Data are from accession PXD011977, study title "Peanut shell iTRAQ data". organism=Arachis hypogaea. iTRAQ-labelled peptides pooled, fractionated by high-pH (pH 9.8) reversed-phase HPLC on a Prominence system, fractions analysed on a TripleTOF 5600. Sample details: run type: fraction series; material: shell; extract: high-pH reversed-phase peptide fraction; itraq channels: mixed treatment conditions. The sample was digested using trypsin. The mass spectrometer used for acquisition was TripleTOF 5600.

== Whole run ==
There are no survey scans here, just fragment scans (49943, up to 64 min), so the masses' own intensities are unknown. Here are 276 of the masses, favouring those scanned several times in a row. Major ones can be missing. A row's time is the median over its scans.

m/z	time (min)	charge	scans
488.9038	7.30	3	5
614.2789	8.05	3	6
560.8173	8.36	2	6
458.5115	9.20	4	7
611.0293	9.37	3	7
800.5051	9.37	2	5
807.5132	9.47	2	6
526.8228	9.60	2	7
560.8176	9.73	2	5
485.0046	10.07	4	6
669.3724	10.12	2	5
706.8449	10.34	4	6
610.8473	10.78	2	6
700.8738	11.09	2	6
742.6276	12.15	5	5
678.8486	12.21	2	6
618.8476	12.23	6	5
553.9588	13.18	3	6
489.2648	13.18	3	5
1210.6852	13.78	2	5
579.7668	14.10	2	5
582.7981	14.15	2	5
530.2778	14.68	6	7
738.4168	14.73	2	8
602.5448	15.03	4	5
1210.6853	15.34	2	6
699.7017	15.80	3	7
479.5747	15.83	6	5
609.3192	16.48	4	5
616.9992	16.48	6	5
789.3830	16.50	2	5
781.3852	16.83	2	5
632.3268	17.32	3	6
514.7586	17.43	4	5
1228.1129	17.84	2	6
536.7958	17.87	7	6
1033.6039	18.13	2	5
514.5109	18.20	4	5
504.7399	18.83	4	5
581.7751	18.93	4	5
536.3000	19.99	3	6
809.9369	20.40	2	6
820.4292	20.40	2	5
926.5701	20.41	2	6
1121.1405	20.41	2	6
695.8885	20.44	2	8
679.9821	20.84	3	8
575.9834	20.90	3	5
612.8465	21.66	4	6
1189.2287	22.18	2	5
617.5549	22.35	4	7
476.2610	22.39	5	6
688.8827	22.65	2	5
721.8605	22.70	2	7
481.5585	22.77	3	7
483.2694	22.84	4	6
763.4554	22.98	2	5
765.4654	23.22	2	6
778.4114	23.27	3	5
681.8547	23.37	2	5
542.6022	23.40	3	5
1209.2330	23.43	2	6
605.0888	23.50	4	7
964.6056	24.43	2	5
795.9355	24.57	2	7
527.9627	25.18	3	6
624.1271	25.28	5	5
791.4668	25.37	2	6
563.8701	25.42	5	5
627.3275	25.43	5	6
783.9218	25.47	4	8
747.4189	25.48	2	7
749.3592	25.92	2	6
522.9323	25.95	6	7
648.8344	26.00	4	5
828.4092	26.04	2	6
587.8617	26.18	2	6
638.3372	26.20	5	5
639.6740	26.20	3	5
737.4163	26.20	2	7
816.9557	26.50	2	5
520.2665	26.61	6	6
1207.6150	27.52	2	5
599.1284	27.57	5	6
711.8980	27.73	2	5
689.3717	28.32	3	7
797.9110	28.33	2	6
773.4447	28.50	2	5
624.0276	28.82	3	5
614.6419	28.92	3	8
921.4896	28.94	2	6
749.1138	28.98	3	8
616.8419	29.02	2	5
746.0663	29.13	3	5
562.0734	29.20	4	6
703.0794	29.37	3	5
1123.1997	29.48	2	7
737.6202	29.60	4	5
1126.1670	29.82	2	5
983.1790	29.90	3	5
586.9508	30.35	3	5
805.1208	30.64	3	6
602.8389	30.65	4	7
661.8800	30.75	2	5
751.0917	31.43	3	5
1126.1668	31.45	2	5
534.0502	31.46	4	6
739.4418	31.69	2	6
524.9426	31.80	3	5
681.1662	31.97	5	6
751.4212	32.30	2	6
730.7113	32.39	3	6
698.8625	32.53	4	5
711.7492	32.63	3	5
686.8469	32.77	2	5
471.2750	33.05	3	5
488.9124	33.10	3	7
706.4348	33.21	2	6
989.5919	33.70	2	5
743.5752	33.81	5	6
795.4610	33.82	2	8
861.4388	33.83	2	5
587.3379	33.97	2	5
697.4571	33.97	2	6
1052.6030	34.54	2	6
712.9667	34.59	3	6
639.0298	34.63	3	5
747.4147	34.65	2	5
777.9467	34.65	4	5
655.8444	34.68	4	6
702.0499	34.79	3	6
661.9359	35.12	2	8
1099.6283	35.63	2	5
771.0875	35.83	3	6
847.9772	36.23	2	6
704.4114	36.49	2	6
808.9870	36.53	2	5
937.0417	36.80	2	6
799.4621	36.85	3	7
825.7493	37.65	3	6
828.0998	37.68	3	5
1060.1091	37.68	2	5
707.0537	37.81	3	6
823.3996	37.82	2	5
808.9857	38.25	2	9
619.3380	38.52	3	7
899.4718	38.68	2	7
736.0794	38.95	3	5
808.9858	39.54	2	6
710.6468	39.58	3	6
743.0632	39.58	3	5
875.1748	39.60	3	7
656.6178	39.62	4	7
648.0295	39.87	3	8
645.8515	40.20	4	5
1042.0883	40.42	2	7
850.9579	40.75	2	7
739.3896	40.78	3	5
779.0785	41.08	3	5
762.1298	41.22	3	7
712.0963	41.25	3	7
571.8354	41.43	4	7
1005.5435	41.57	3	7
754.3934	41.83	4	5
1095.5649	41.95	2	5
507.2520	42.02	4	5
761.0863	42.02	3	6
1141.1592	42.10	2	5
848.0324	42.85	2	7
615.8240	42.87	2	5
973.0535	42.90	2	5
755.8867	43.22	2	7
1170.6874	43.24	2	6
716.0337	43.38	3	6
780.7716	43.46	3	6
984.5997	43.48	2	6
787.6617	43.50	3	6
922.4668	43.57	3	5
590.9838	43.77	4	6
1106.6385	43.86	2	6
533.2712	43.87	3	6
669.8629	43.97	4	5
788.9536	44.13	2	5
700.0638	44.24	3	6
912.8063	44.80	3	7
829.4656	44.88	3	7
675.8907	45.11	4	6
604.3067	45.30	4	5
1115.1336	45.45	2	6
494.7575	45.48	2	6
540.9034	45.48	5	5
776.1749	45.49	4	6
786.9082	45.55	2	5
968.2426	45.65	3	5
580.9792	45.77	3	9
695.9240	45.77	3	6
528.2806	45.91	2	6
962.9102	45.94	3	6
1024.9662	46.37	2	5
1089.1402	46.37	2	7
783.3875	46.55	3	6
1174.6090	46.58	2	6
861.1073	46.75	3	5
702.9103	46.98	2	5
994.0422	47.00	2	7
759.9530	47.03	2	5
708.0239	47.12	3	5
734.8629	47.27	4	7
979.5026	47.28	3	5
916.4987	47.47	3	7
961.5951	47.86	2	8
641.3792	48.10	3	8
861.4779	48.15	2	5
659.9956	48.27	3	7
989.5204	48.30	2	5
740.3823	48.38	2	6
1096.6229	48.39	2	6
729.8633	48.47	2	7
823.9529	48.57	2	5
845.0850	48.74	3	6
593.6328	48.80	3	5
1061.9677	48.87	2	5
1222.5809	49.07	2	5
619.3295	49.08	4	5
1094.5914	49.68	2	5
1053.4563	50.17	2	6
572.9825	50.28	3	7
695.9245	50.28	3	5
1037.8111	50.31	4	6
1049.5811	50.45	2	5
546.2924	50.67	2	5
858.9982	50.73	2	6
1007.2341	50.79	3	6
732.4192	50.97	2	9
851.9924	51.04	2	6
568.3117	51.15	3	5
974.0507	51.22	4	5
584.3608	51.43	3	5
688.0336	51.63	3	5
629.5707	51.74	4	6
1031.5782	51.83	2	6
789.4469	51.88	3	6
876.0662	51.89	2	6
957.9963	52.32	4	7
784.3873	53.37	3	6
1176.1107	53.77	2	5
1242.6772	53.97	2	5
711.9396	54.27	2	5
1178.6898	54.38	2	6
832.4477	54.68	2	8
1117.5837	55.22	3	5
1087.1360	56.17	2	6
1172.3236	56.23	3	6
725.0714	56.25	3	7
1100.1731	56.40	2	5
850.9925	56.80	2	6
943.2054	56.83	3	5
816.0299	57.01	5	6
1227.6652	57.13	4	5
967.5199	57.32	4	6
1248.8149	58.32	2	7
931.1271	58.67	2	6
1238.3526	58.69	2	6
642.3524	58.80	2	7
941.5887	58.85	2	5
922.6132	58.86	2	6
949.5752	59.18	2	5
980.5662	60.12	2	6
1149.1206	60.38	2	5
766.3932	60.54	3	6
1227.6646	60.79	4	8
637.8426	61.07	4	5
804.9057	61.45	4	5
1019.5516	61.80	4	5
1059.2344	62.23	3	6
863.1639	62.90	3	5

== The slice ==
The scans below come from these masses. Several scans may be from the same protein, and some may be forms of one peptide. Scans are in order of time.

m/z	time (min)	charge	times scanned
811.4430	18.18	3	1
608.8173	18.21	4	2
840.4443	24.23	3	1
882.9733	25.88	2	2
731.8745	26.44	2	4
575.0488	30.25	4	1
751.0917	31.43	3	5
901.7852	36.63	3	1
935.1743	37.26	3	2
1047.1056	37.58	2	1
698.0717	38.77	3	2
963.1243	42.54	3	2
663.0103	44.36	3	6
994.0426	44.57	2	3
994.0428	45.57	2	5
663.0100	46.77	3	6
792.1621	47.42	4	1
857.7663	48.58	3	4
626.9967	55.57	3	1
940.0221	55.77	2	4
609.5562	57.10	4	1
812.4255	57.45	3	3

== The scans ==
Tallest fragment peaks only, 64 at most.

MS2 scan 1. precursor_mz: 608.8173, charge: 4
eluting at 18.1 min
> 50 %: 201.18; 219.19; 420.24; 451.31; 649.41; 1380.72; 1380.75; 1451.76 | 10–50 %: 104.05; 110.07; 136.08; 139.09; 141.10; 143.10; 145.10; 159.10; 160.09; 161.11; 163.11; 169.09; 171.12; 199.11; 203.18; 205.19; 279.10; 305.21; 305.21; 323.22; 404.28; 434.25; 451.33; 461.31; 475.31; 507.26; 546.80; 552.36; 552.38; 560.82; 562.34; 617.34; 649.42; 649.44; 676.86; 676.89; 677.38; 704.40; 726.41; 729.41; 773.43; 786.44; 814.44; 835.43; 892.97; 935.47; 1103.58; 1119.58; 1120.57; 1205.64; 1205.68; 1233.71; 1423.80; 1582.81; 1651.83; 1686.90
Potential peptides:
1. [+304.2054]-DSTSTRPAIFAMSNPTK[+304.2054] [high, 99%]
Source protein: Malic enzyme (Ahy_A02g010012, A0A445EIS2)
Peak identities: 104.05 (immonium M), 305.21 (cleaved tag), 420.24 (b1), 451.31 (y1), 507.26 (b2), 552.36 (y2), 617.34 (b9^2+), 649.42 (y3), 835.43 (b13^2+), 935.47 (b6-17), 1103.58 (b8-17), 1120.57 (b8), 1380.75 (b10), 1451.76 (b11), 1582.81 (b12), 1651.83 (b13-18)

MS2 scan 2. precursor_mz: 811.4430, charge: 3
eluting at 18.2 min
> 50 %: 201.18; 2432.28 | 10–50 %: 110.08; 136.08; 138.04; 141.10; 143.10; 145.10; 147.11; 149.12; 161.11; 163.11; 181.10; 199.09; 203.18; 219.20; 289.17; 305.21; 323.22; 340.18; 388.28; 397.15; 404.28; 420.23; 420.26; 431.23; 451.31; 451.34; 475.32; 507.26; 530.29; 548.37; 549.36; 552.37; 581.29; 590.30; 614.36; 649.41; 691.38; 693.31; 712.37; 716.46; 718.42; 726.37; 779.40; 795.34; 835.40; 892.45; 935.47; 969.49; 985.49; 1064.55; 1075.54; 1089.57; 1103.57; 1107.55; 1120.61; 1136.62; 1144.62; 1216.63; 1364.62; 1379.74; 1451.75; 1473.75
The same neutral mass as scan 1, at another charge and at about the same time. The peaks in common include scan 1's b2, y1, y2 and y3.
Potential peptides:
1. [+304.2054]-DSTSTRPAIFAMSNPTK[+304.2054] [fairly high, 90%]
Source protein: Malic enzyme (Ahy_A02g010012, A0A445EIS2)
Peak identities: 305.21 (cleaved tag), 451.31 (y1), 507.26 (b2), 552.37 (y2), 590.30 (b3-18), 649.41 (y3), 892.45 (b14^2+), 935.47 (b6-17), 1103.57 (b8-17), 1120.61 (b8), 1216.63 (b9-17)

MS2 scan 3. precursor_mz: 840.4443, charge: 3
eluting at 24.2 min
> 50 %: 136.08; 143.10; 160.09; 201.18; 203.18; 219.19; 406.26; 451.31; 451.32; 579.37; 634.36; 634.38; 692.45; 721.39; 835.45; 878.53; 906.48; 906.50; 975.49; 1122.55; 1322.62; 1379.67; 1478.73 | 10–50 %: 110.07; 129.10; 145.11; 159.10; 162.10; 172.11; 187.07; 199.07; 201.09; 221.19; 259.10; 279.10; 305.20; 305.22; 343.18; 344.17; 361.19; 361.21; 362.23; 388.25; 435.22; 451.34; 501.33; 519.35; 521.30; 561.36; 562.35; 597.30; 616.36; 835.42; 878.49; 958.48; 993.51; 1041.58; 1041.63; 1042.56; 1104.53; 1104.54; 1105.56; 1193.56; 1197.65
Potential peptides:
1. [+304.2054]-TIDSNASEAEGVYN[+0.9840]ALQK[+304.2054] [fairly high, 95%]
Source protein: Uncharacterized protein (Ahy_A04g017076, A0A445D9V9)
Peak identities: 136.08 (immonium Y), 187.07 (int EG), 201.09 (int EA), 279.10 (int YN[+0.9840]), 406.26 (b1), 451.32 (y1), 501.33 (b2-18), 519.35 (b2), 521.30 (y6^2+), 562.35 (y2-17), 579.37 (y2), 616.36 (b3-18), 634.38 (b3), 692.45 (y3), 721.39 (b4), 835.45 (b5), 878.53 (y5), 906.48 (b6), 975.49 (b7-18), 993.51 (b7), 1041.58 (y6), 1104.54 (b8-18), 1122.55 (b8), 1322.62 (b10), 1379.67 (b11), 1478.73 (b12)

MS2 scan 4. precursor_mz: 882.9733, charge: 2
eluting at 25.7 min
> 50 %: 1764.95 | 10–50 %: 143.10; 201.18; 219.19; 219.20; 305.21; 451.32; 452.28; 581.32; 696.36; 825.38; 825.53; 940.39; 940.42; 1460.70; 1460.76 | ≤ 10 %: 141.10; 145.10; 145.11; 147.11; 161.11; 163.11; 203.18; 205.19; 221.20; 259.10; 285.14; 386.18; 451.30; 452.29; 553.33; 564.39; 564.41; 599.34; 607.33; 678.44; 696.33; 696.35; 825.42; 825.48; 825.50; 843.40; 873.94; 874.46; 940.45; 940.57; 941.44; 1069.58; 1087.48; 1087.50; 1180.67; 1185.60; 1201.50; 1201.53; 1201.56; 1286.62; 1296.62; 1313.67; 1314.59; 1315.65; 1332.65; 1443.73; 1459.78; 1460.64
Potential peptides:
1. [+304.2054]-FEDEN[+0.9840]FNLK[+304.2054] [high, 99%]
Source protein: Peptidyl-prolyl cis-trans isomerase (Ahy_A09g045088, A0A445BLI6)
Peak identities: 305.21 (cleaved tag), 451.32 (y1), 452.28 (b1), 553.33 (a2), 564.41 (y2), 581.32 (b2), 678.44 (y3), 696.35 (b3), 825.38 (b4), 825.53 (y4), 874.46 (p-17^2+), 940.42 (b5), 1069.58 (y6), 1087.48 (b6), 1201.53 (b7), 1286.62 (a8), 1296.62 (b8-18), 1313.67 (y8), 1314.59 (b8)

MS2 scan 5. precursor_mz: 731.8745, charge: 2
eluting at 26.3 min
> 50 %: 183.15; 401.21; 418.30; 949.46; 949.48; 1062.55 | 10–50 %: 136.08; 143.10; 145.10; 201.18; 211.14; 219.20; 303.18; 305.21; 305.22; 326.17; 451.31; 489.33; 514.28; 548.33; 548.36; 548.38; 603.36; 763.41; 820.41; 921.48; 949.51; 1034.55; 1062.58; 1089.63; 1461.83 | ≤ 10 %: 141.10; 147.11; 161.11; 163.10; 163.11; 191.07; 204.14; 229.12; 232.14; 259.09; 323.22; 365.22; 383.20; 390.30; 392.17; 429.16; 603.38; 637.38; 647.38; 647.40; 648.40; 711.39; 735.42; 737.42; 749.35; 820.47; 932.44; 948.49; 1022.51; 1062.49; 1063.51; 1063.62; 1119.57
Potential peptides:
1. [+304.2054]-IANC[+57.0215]GELPLDG [high, 99%]
Source protein: Peptidyl-prolyl cis-trans isomerase (Ahy_A09g045088, A0A445BLI6)
Peak identities: 191.07 (y2), 326.17 (int PLD), 390.30 (a1), 401.21 (y4), 418.30 (b1), 489.33 (b2), 514.28 (y5), 603.38 (b3), 735.42 (a4), 763.41 (b4), 921.48 (a6), 932.44 (b6-17), 949.48 (b6), 1062.55 (b7)

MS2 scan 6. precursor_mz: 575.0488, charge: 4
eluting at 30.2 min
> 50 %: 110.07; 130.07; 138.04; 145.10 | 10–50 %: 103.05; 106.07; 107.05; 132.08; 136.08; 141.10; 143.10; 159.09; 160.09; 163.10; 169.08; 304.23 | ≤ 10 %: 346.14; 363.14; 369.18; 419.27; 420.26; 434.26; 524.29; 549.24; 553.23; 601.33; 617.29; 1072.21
Potential peptides: not identified

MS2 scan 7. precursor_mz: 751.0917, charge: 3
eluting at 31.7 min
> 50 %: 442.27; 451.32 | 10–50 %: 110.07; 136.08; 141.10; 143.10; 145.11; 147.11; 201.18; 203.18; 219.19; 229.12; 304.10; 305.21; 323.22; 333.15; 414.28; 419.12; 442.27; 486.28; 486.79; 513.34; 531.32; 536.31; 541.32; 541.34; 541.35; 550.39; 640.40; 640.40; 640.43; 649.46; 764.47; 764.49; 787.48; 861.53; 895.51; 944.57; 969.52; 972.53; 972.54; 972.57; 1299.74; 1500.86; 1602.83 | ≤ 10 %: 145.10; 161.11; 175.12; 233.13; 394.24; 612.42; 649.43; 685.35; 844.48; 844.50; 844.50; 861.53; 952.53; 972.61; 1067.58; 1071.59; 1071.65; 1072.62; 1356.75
Potential peptides:
1. [+304.2054]-HVVFGQVIDGMDVVK[+304.2054] [fairly high, 85%]
2. [+304.2054]-HVVFGQVVEGMDVVK[+304.2054] [very low, 15%]
Another sequence also explains some of the peaks.
Source protein: Peptidyl-prolyl cis-trans isomerase (Ahy_A09g045088, A0A445BLI6)
Peak identities for the leading candidate: 110.07 (immonium H), 305.21 (cleaved tag), 333.15 (int FGQ), 394.24 (b4^2+), 414.28 (a1), 419.12 (int DGMD), 442.27 (b1), 451.32 (y1), 486.79 (b6^2+), 513.34 (a2), 536.31 (b7^2+), 541.34 (b2), 550.39 (y2), 612.42 (a3), 640.40 (b3), 649.46 (y3), 764.49 (y4), 787.48 (b4), 844.50 (b5), 895.51 (y5), 944.57 (a6), 952.53 (y6), 972.57 (b6), 1067.58 (y7), 1299.74 (b9), 1356.75 (b10), 1602.83 (b12)

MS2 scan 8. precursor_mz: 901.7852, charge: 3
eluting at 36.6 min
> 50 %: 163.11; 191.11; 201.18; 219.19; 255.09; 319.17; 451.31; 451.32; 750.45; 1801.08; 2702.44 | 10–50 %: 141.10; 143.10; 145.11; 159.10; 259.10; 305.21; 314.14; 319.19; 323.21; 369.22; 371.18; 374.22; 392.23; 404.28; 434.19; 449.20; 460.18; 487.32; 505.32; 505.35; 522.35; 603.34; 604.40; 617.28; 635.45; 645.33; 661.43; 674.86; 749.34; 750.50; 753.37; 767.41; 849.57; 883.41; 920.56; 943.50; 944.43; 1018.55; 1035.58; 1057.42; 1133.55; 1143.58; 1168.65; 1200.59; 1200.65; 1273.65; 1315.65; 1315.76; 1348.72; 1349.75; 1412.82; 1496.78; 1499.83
Potential peptides:
1. TGYTGEDGFEISVPSENAVDLAK[+304.2054] [fairly high, 85%]
Source protein: Aminomethyltransferase (Ahy_A04g021200, A0A445DJP1)
Peak identities: 305.21 (cleaved tag), 451.32 (y1), 505.32 (y2-17), 522.35 (y2), 635.45 (y3), 767.41 (y12^2+), 920.56 (y6), 1057.42 (b10)

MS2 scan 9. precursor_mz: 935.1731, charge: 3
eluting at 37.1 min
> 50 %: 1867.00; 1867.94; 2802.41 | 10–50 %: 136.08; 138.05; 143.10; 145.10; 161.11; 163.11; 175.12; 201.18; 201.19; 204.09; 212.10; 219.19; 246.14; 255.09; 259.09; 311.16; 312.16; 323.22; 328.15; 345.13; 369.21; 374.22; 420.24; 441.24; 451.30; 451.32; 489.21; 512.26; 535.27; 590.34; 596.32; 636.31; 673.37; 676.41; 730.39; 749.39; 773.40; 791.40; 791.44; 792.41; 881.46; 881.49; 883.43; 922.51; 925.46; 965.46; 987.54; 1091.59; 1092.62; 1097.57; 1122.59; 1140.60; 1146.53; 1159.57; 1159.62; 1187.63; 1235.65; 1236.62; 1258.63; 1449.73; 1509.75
Potential peptides:
1. [+304.2054]-DGLSNPVGDVPNVGSPLPGGGPPFPR [fairly high, 90%]
Source protein: Transcriptional corepressor LEUNIG (Ahy_A06g030354, A0A445CW19)
Peak identities: 175.12 (y1), 420.24 (b1), 441.24 (y9^2+), 590.34 (b3), 596.32 (y5-17), 773.40 (y16^2+), 881.46 (y9), 987.54 (b7), 1091.59 (y11), 1159.57 (b9), 1235.65 (y13), 1258.63 (b10)

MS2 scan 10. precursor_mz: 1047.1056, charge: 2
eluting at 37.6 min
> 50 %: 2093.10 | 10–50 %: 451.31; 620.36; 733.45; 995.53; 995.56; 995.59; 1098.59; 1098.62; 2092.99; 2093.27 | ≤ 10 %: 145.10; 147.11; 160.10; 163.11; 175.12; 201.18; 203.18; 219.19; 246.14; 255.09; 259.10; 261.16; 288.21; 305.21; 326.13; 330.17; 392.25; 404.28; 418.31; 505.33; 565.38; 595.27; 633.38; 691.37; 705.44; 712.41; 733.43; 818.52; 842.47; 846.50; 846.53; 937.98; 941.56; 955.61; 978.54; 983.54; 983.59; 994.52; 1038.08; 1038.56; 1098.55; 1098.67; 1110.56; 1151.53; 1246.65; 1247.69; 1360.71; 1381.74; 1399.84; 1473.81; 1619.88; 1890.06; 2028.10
Potential peptides:
1. [+304.2054]-SLDILHDPWFNK[+304.2054] [high, 99%]
Source protein: Malic enzyme (Ahy_A02g010012, A0A445EIS2)
Peak identities: 392.25 (b1), 451.31 (y1), 505.33 (b2), 620.36 (b3), 691.37 (b9^2+), 705.44 (a4), 733.45 (b4), 842.47 (y11-18^2+), 846.53 (b5), 978.54 (y5-17), 983.59 (b6), 995.56 (y5), 1038.08 (p-18^2+), 1038.56 (p-17^2+), 1098.62 (b7), 1360.71 (y8), 1381.74 (b9), 1473.81 (y9)

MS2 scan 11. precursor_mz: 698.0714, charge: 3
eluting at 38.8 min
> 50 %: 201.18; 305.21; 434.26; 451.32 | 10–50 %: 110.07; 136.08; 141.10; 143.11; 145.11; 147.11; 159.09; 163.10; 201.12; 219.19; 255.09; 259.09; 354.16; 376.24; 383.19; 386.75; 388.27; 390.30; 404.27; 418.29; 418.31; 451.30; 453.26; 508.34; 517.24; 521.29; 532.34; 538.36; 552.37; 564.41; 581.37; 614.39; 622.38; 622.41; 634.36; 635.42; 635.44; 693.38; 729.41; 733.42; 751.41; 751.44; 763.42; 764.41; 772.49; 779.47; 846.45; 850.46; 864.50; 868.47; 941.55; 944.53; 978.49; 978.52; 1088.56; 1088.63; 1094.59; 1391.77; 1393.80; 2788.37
Potential peptides:
1. [+304.2054]-IYDATPEILHALK[+304.2054] [high, 99%]
Source protein: glucan endo-1,3-beta-D-glucosidase (Ahy_B04g073136, A0A444ZPN3)
Peak identities: 110.07 (immonium H), 136.08 (immonium Y), 305.21 (cleaved tag), 386.75 (y4^2+), 390.30 (a1), 418.29 (b1), 451.32 (y1), 564.41 (y2), 635.44 (y3), 729.41 (b10^2+), 772.49 (y4), 850.46 (b5-18), 868.47 (b5)

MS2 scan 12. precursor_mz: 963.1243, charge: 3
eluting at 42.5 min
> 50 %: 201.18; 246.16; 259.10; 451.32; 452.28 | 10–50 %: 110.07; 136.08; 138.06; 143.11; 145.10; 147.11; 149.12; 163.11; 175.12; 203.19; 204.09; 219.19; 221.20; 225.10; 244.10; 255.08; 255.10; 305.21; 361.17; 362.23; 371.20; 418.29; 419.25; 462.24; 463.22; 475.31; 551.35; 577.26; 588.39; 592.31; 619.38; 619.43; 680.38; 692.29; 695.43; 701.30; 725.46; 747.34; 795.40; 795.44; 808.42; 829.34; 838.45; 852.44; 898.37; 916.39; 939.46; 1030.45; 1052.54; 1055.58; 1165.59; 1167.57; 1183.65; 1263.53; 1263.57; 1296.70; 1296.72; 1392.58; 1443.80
Potential peptides:
1. [+304.2054]-FVEDGSLDDNVESFLSHDDTDAR [high, 99%]
Source protein: Transcriptional corepressor LEUNIG (Ahy_A06g030354, A0A445CW19)
Peak identities: 110.07 (immonium H), 175.12 (y1), 246.16 (y2), 305.21 (cleaved tag), 452.28 (b1), 462.24 (y4), 463.22 (int VESF), 551.35 (b2), 577.26 (y5), 680.38 (b3), 692.29 (y6), 829.34 (y7), 852.44 (b5), 898.37 (y8-18), 916.39 (y8), 939.46 (b6), 1052.54 (b7), 1167.57 (b8), 1263.57 (y11), 1392.58 (y12)

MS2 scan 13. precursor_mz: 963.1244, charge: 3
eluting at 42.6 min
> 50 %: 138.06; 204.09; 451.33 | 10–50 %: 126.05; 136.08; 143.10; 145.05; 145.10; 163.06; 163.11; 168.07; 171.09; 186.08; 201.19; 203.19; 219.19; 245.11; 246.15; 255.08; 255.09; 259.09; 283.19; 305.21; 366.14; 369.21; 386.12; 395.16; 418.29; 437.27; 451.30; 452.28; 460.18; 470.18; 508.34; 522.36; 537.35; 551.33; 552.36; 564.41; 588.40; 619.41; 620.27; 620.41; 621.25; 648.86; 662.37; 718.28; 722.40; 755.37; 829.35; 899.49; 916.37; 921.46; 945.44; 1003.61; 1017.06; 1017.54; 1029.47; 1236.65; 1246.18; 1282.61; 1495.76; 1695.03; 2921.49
The same precursor as scan 12 and at about the same time. Recurring here: that scan's b1, y2 and y7.
Potential peptides:
1. [+304.2054]-FVEDGSLDDNVESFLSHDDTDAR [fairly high, 90%]
Source protein: Transcriptional corepressor LEUNIG (Ahy_A06g030354, A0A445CW19)
Peak identities: 246.15 (y2), 452.28 (b1), 662.37 (b3-18), 829.35 (y7), 916.37 (y8), 921.46 (b6-18), 1029.47 (y9), 1282.61 (b9)

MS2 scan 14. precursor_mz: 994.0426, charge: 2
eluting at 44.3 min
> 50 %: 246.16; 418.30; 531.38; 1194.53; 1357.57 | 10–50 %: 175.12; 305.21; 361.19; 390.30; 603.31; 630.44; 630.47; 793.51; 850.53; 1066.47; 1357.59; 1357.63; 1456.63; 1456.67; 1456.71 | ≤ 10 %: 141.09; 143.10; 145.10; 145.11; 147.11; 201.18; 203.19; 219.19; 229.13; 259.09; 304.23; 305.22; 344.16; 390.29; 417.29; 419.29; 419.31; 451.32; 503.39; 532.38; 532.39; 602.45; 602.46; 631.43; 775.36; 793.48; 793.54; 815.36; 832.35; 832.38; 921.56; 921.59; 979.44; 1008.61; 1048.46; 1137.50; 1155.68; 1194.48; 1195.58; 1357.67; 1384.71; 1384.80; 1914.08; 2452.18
Potential peptides:
1. [+304.2054]-ILVYGASFGGDLEDAR [high, 99%]
Source protein: Glutathione reductase (Ahy_A05g021745, A0A445CYF4)
Peak identities: 175.12 (y1), 229.13 (y2-17), 246.16 (y2), 361.19 (y3), 390.30 (a1), 418.30 (b1), 503.39 (a2), 531.38 (b2), 602.45 (a3), 603.31 (y5), 630.44 (b3), 775.36 (y7), 793.51 (b4), 815.36 (y8-17), 832.38 (y8), 850.53 (b5), 921.56 (b6), 979.44 (y9), 1008.61 (b7), 1048.46 (y10-18), 1066.47 (y10), 1137.50 (y11), 1155.68 (b8), 1194.53 (y12), 1357.59 (y13), 1456.67 (y14)

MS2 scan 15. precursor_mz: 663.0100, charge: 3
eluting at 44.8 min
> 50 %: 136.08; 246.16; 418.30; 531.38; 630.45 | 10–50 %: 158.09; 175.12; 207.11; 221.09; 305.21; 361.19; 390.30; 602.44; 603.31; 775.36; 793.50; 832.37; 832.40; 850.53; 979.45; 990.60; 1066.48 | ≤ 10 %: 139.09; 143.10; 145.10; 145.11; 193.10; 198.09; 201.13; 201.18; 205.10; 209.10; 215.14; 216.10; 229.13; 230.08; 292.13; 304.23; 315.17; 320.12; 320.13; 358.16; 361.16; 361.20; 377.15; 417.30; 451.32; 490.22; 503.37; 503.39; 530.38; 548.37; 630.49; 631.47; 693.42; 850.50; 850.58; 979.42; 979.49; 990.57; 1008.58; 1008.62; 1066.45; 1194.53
The same neutral mass as scan 14, in a different charge state. Shared peaks include scan 14's y1, y2, y3, y5, y7, y9, y10 and y12.
Potential peptides:
1. [+304.2054]-ILVYGASFGGDLEDAR [high, 99%]
Source protein: Glutathione reductase (Ahy_A05g021745, A0A445CYF4)
Peak identities: 136.08 (immonium Y), 158.09 (y1-17), 175.12 (y1), 193.10 (int YG-28), 198.09 (int GAS-18), 216.10 (int GAS), 221.09 (int YG), 229.13 (y2-17), 230.08 (int GGD), 246.16 (y2), 305.21 (cleaved tag), 358.16 (int DLE), 361.19 (y3), 390.30 (a1), 418.30 (b1), 490.22 (y4), 531.38 (b2), 603.31 (y5), 630.45 (b3), 775.36 (y7), 850.53 (b5), 979.45 (y9), 990.60 (b7-18), 1066.48 (y10), 1194.53 (y12)

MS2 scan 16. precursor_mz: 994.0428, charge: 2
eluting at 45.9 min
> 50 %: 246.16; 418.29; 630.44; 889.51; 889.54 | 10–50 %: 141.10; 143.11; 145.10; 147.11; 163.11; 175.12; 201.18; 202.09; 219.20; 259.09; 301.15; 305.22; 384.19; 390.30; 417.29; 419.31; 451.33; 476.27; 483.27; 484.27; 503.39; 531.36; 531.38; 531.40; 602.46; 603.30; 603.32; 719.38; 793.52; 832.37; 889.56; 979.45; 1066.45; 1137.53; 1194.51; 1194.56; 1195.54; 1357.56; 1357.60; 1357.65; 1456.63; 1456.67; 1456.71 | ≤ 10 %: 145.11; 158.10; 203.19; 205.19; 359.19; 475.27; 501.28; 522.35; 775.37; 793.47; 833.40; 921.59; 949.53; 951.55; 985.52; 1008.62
The same precursor as scan 14, but 2 min later. Shared peaks include scan 14's b7, y1, y2, y5, y8, y9, y13 and y14.
Potential peptides:
1. [+304.2054]-ILVYGASFGGDLEDAR [high, 99%]
Source protein: Glutathione reductase (Ahy_A05g021745, A0A445CYF4)
Peak identities: 175.12 (y1), 246.16 (y2), 390.30 (a1), 418.29 (b1), 503.39 (a2), 531.38 (b2), 602.46 (a3), 603.30 (y5), 630.44 (b3), 793.52 (b4), 832.37 (y8), 921.59 (b6), 979.45 (y9), 985.52 (p-17^2+), 1008.62 (b7), 1137.53 (y11), 1194.56 (y12), 1357.60 (y13), 1456.67 (y14)

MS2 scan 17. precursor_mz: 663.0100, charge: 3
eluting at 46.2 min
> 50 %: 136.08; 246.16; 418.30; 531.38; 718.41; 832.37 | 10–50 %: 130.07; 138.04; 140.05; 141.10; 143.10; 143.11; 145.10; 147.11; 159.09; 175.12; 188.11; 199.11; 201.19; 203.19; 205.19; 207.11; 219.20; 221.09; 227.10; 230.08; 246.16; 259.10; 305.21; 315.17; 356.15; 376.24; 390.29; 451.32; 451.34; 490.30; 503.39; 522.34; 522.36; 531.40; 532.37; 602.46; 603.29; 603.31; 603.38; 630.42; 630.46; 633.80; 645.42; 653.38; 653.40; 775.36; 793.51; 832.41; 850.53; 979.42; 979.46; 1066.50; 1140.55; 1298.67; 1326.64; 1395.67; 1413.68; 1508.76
The same precursor as scan 15. The peaks in common include scan 15's b3, b5, y1, y2, y5, y7, y9 and y10.
Potential peptides:
1. [+304.2054]-ILVYGASFGGDLEDAR [high, 99%]
Source protein: Glutathione reductase (Ahy_A05g021745, A0A445CYF4)
Peak identities: 136.08 (immonium Y), 175.12 (y1), 230.08 (int GGD), 246.16 (y2), 305.21 (cleaved tag), 418.30 (b1), 503.39 (a2), 531.38 (b2), 602.46 (a3), 603.31 (y5), 630.46 (b3), 775.36 (y7), 793.51 (b4), 832.37 (y8), 850.53 (b5), 979.46 (y9), 1066.50 (y10)

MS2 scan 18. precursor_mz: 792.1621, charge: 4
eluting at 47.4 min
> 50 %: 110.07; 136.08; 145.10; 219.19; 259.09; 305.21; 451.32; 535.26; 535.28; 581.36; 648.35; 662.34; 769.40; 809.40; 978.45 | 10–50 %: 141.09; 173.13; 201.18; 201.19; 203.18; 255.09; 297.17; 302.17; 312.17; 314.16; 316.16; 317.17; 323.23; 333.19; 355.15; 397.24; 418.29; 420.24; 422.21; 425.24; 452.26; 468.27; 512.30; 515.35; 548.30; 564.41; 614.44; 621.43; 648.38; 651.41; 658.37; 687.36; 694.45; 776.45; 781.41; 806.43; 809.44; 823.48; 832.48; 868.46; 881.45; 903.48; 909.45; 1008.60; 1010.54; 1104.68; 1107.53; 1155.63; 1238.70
Potential peptides:
1. [+304.2054]-DQNFPPGSTVFYEQFPN[+0.9840]GTLGLK[+304.2054] [low, 50%]
2. [+304.2054]-DQNFPPGSTVFYEQFPNGTLGLK[+304.2054] at M+1 [very low, 30%]
3. [+304.2054]-DQNFPPGSTVFYEQ[+0.9840]FPNGTLGLK[+304.2054] [very low, 5%]
Deamidation and a 13C precursor both add about 1 Da.
Source protein: Chalcone-flavonone isomerase family protein (CHI-II, A0A0B5HBM1)
Peak identities for the leading candidate: 136.08 (immonium Y), 420.24 (b1), 451.32 (y1), 548.30 (b2), 564.41 (y2), 621.43 (y3), 662.34 (b3), 687.36 (y22^4+), 781.41 (a4), 809.40 (b4)

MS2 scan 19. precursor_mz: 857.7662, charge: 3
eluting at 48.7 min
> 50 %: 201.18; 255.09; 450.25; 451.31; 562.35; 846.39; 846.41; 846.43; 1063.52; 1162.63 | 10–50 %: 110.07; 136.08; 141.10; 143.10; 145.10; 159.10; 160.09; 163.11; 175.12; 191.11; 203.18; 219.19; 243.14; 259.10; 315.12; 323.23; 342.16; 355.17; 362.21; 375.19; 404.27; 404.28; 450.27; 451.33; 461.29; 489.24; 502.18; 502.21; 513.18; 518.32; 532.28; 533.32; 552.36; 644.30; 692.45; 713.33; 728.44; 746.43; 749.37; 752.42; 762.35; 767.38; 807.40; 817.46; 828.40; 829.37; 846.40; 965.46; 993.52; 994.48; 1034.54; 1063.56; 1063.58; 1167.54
Potential peptides:
1. [+304.2054]-VGTPSAMDVLESSFPPSN[+0.9840]GAFR [high, 98%]
Source protein: glucan endo-1,3-beta-D-glucosidase (Ahy_B04g073136, A0A444ZPN3)
Peak identities: 175.12 (y1), 375.19 (y7^2+), 404.28 (b1), 450.25 (y4), 562.35 (b3), 746.43 (b5), 749.37 (y7), 817.46 (b6), 828.40 (y8-18), 829.37 (y8-17), 846.41 (y8), 1063.56 (b8), 1162.63 (b9), 1167.54 (y11)

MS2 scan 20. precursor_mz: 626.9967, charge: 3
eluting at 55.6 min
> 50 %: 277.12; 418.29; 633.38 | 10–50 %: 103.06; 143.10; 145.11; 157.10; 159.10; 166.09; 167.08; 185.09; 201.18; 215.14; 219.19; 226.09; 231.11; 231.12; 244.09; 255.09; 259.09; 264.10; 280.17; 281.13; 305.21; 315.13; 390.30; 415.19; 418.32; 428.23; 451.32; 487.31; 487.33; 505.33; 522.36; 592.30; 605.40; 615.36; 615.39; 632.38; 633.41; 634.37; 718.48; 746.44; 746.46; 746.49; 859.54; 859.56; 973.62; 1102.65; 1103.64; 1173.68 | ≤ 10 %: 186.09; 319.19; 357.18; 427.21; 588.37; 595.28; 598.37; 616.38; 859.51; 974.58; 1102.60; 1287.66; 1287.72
Potential peptides:
1. [+304.2054]-LSQILNEANPSIEF [high, 99%]
Source protein: Chalcone-flavonone isomerase family protein (CHI-II, A0A0B5HBM1)
Peak identities: 166.09 (y1), 277.12 (y2-18), 305.21 (cleaved tag), 357.18 (int LNE), 390.30 (a1), 418.29 (b1), 487.31 (b2-18), 505.33 (b2), 592.30 (y5), 605.40 (a3), 633.38 (b3), 718.48 (a4), 746.46 (b4), 859.56 (b5), 973.62 (b6), 1102.65 (b7), 1173.68 (b8), 1287.72 (b9)

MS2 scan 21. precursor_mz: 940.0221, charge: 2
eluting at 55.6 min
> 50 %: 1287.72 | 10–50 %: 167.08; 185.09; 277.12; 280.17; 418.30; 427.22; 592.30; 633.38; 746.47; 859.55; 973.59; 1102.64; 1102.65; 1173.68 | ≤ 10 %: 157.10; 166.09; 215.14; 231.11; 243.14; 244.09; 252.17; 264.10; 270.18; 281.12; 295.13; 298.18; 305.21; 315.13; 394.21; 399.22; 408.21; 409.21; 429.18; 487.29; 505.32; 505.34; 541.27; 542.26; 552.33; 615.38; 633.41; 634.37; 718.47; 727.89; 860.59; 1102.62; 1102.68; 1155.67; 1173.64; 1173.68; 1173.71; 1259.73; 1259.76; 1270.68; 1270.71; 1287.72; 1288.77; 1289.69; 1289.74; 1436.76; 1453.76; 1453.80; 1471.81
The same neutral mass as scan 20, at another charge and at about the same time. Shared peaks include scan 20's b4, b5, b6, b7, b8, b9, y1 and y5.
Potential peptides:
1. [+304.2054]-LSQILNEANPSIEF [high, 99%]
Source protein: Chalcone-flavonone isomerase family protein (CHI-II, A0A0B5HBM1)
Peak identities: 157.10 (int PS-28), 166.09 (y1), 167.08 (int PS-18), 185.09 (int PS), 243.14 (int IE), 244.09 (int NE), 277.12 (y2-18), 280.17 (int PSI-18), 295.13 (y2), 298.18 (int PSI), 305.21 (cleaved tag), 315.13 (int NEA), 408.21 (y3), 418.30 (b1), 427.22 (int PSIE), 505.32 (b2), 592.30 (y5), 615.38 (b3-18), 633.38 (b3), 718.47 (a4), 746.47 (b4), 859.55 (b5), 973.59 (b6), 1102.64 (b7), 1155.67 (b8-18), 1173.68 (b8), 1259.73 (a9), 1270.68 (b9-17), 1287.72 (b9), 1453.80 (b11-18), 1471.81 (b11)

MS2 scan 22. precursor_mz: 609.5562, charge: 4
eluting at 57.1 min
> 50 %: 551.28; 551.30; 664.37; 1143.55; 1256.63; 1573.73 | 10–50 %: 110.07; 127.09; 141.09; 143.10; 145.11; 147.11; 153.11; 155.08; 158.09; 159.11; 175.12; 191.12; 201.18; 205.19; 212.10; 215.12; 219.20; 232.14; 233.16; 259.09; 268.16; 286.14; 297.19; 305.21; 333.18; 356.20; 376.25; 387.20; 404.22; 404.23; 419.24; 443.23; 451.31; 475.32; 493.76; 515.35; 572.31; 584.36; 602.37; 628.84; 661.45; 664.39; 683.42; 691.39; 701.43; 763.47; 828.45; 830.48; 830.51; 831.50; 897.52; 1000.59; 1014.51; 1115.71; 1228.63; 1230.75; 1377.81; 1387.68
Potential peptides:
1. [+304.2054]-AVTDHGEELMADVVLFATGR [high, 99%]
Source protein: Glutathione reductase (Ahy_A05g021745, A0A445CYF4)
Peak identities: 110.07 (immonium H), 158.09 (y1-17), 175.12 (y1), 232.14 (y2), 305.21 (cleaved tag), 333.18 (y3), 376.25 (b1), 387.20 (y4-17), 404.22 (y4), 443.23 (b6^2+), 475.32 (b2), 551.28 (y5), 664.37 (y6), 691.39 (b4), 828.45 (b5), 1014.51 (b7), 1143.55 (b8), 1228.63 (a9), 1256.63 (b9), 1387.68 (b10), 1573.73 (b12)

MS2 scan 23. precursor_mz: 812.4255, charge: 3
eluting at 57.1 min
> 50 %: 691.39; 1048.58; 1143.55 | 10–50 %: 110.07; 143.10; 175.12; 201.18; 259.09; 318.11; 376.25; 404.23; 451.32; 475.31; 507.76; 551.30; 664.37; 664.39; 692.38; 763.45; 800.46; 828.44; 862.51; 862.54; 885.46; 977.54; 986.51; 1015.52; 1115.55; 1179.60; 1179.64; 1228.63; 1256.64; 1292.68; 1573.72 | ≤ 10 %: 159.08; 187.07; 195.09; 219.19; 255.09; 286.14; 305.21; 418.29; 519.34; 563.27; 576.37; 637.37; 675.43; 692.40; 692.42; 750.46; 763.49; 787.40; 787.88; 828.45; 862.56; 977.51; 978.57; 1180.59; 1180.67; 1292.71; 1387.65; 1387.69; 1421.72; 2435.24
Same neutral mass as scan 22, at another charge and at about the same time. The peaks in common include scan 22's b8, b9, b10, b12, y1, y4, y5 and y6.
Potential peptides:
1. [+304.2054]-AVTDHGEELMADVVLFATGR [high, 99%]
Source protein: Glutathione reductase (Ahy_A05g021745, A0A445CYF4)
Peak identities: 110.07 (immonium H), 159.08 (int TG), 175.12 (y1), 187.07 (int GE), 195.09 (int HG), 259.09 (int EE), 305.21 (cleaved tag), 318.11 (int MAD), 376.25 (b1), 404.23 (y4), 475.31 (b2), 507.76 (b7^2+), 551.30 (y5), 563.27 (b8-18^2+), 576.37 (b3), 664.37 (y6), 691.39 (b4), 763.45 (y7), 800.46 (a5), 828.45 (b5), 862.51 (y8), 885.46 (b6), 977.54 (y9), 1048.58 (y10), 1143.55 (b8), 1179.60 (y11), 1256.64 (b9), 1292.71 (y12), 1387.69 (b10), 1421.72 (y13), 1573.72 (b12), 2435.24 (p)

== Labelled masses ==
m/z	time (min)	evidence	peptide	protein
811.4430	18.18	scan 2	[+304.2054]-DSTSTRPAIFAMSNPTK[+304.2054]	Malic enzyme (A0A445EIS2)
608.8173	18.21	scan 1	[+304.2054]-DSTSTRPAIFAMSNPTK[+304.2054]	Malic enzyme (A0A445EIS2)
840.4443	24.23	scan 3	[+304.2054]-TIDSNASEAEGVYN[+0.9840]ALQK[+304.2054]	Uncharacterized protein (A0A445D9V9)
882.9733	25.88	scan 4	[+304.2054]-FEDEN[+0.9840]FNLK[+304.2054]	Peptidyl-prolyl cis-trans isomerase (A0A445BLI6)
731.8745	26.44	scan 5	[+304.2054]-IANC[+57.0215]GELPLDG	Peptidyl-prolyl cis-trans isomerase (A0A445BLI6)
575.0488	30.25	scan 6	not assigned	-
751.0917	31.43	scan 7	[+304.2054]-HVVFGQVIDGMDVVK[+304.2054]	Peptidyl-prolyl cis-trans isomerase (A0A445BLI6)
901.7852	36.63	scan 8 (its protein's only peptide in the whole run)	TGYTGEDGFEISVPSENAVDLAK[+304.2054]	Aminomethyltransferase (A0A445DJP1) (rests on one peptide)
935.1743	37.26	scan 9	[+304.2054]-DGLSNPVGDVPNVGSPLPGGGPPFPR	Transcriptional corepressor LEUNIG (A0A445CW19)
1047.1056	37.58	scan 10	[+304.2054]-SLDILHDPWFNK[+304.2054]	Malic enzyme (A0A445EIS2)
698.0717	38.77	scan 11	[+304.2054]-IYDATPEILHALK[+304.2054]	glucan endo-1,3-beta-D-glucosidase (A0A444ZPN3)
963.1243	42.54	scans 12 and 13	[+304.2054]-FVEDGSLDDNVESFLSHDDTDAR	Transcriptional corepressor LEUNIG (A0A445CW19)
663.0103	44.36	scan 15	[+304.2054]-ILVYGASFGGDLEDAR	Glutathione reductase (A0A445CYF4)
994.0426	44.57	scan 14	[+304.2054]-ILVYGASFGGDLEDAR	Glutathione reductase (A0A445CYF4)
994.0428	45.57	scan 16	[+304.2054]-ILVYGASFGGDLEDAR	Glutathione reductase (A0A445CYF4)
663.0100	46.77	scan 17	[+304.2054]-ILVYGASFGGDLEDAR	Glutathione reductase (A0A445CYF4)
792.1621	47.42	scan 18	[+304.2054]-DQNFPPGSTVFYEQFPN[+0.9840]GTLGLK[+304.2054] (uncertain)	CHI-II
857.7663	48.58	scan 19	[+304.2054]-VGTPSAMDVLESSFPPSN[+0.9840]GAFR	glucan endo-1,3-beta-D-glucosidase (A0A444ZPN3)
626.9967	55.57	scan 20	[+304.2054]-LSQILNEANPSIEF	CHI-II
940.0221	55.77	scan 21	[+304.2054]-LSQILNEANPSIEF	CHI-II
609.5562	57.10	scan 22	[+304.2054]-AVTDHGEELMADVVLFATGR	Glutathione reductase (A0A445CYF4)
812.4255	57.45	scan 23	[+304.2054]-AVTDHGEELMADVVLFATGR	Glutathione reductase (A0A445CYF4)

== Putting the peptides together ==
- Scans 1, 2 and 10: 2 peptides of Malic enzyme (Ahy_A02g010012, A0A445EIS2). These scans cover residues 45-56 and 450-466 of its 622 residues.
- Scans 4, 5 and 7: 3 peptides of Peptidyl-prolyl cis-trans isomerase (Ahy_A09g045088, A0A445BLI6). These scans cover residues 191-199, 234-248 and 268-278 of its 278 residues.
- Scans 9, 12 and 13: 2 peptides of Transcriptional corepressor LEUNIG (Ahy_A06g030354, A0A445CW19). These scans cover residues 381-406 and 576-598 of its 903 residues.
- Scans 11 and 19: 2 peptides of glucan endo-1,3-beta-D-glucosidase (Ahy_B04g073136, A0A444ZPN3). These scans cover residues 58-70 and 154-175 of its 535 residues.
- Scans 14, 15, 16, 17, 22 and 23: 2 peptides of Glutathione reductase (Ahy_A05g021745, A0A445CYF4). These scans cover residues 81-96 and 277-296 of its 510 residues.
- Scans 18, 20 and 21: 2 peptides of Chalcone-flavonone isomerase family protein (CHI-II, A0A0B5HBM1). These scans cover residues 143-165 and 211-224 of its 224 residues.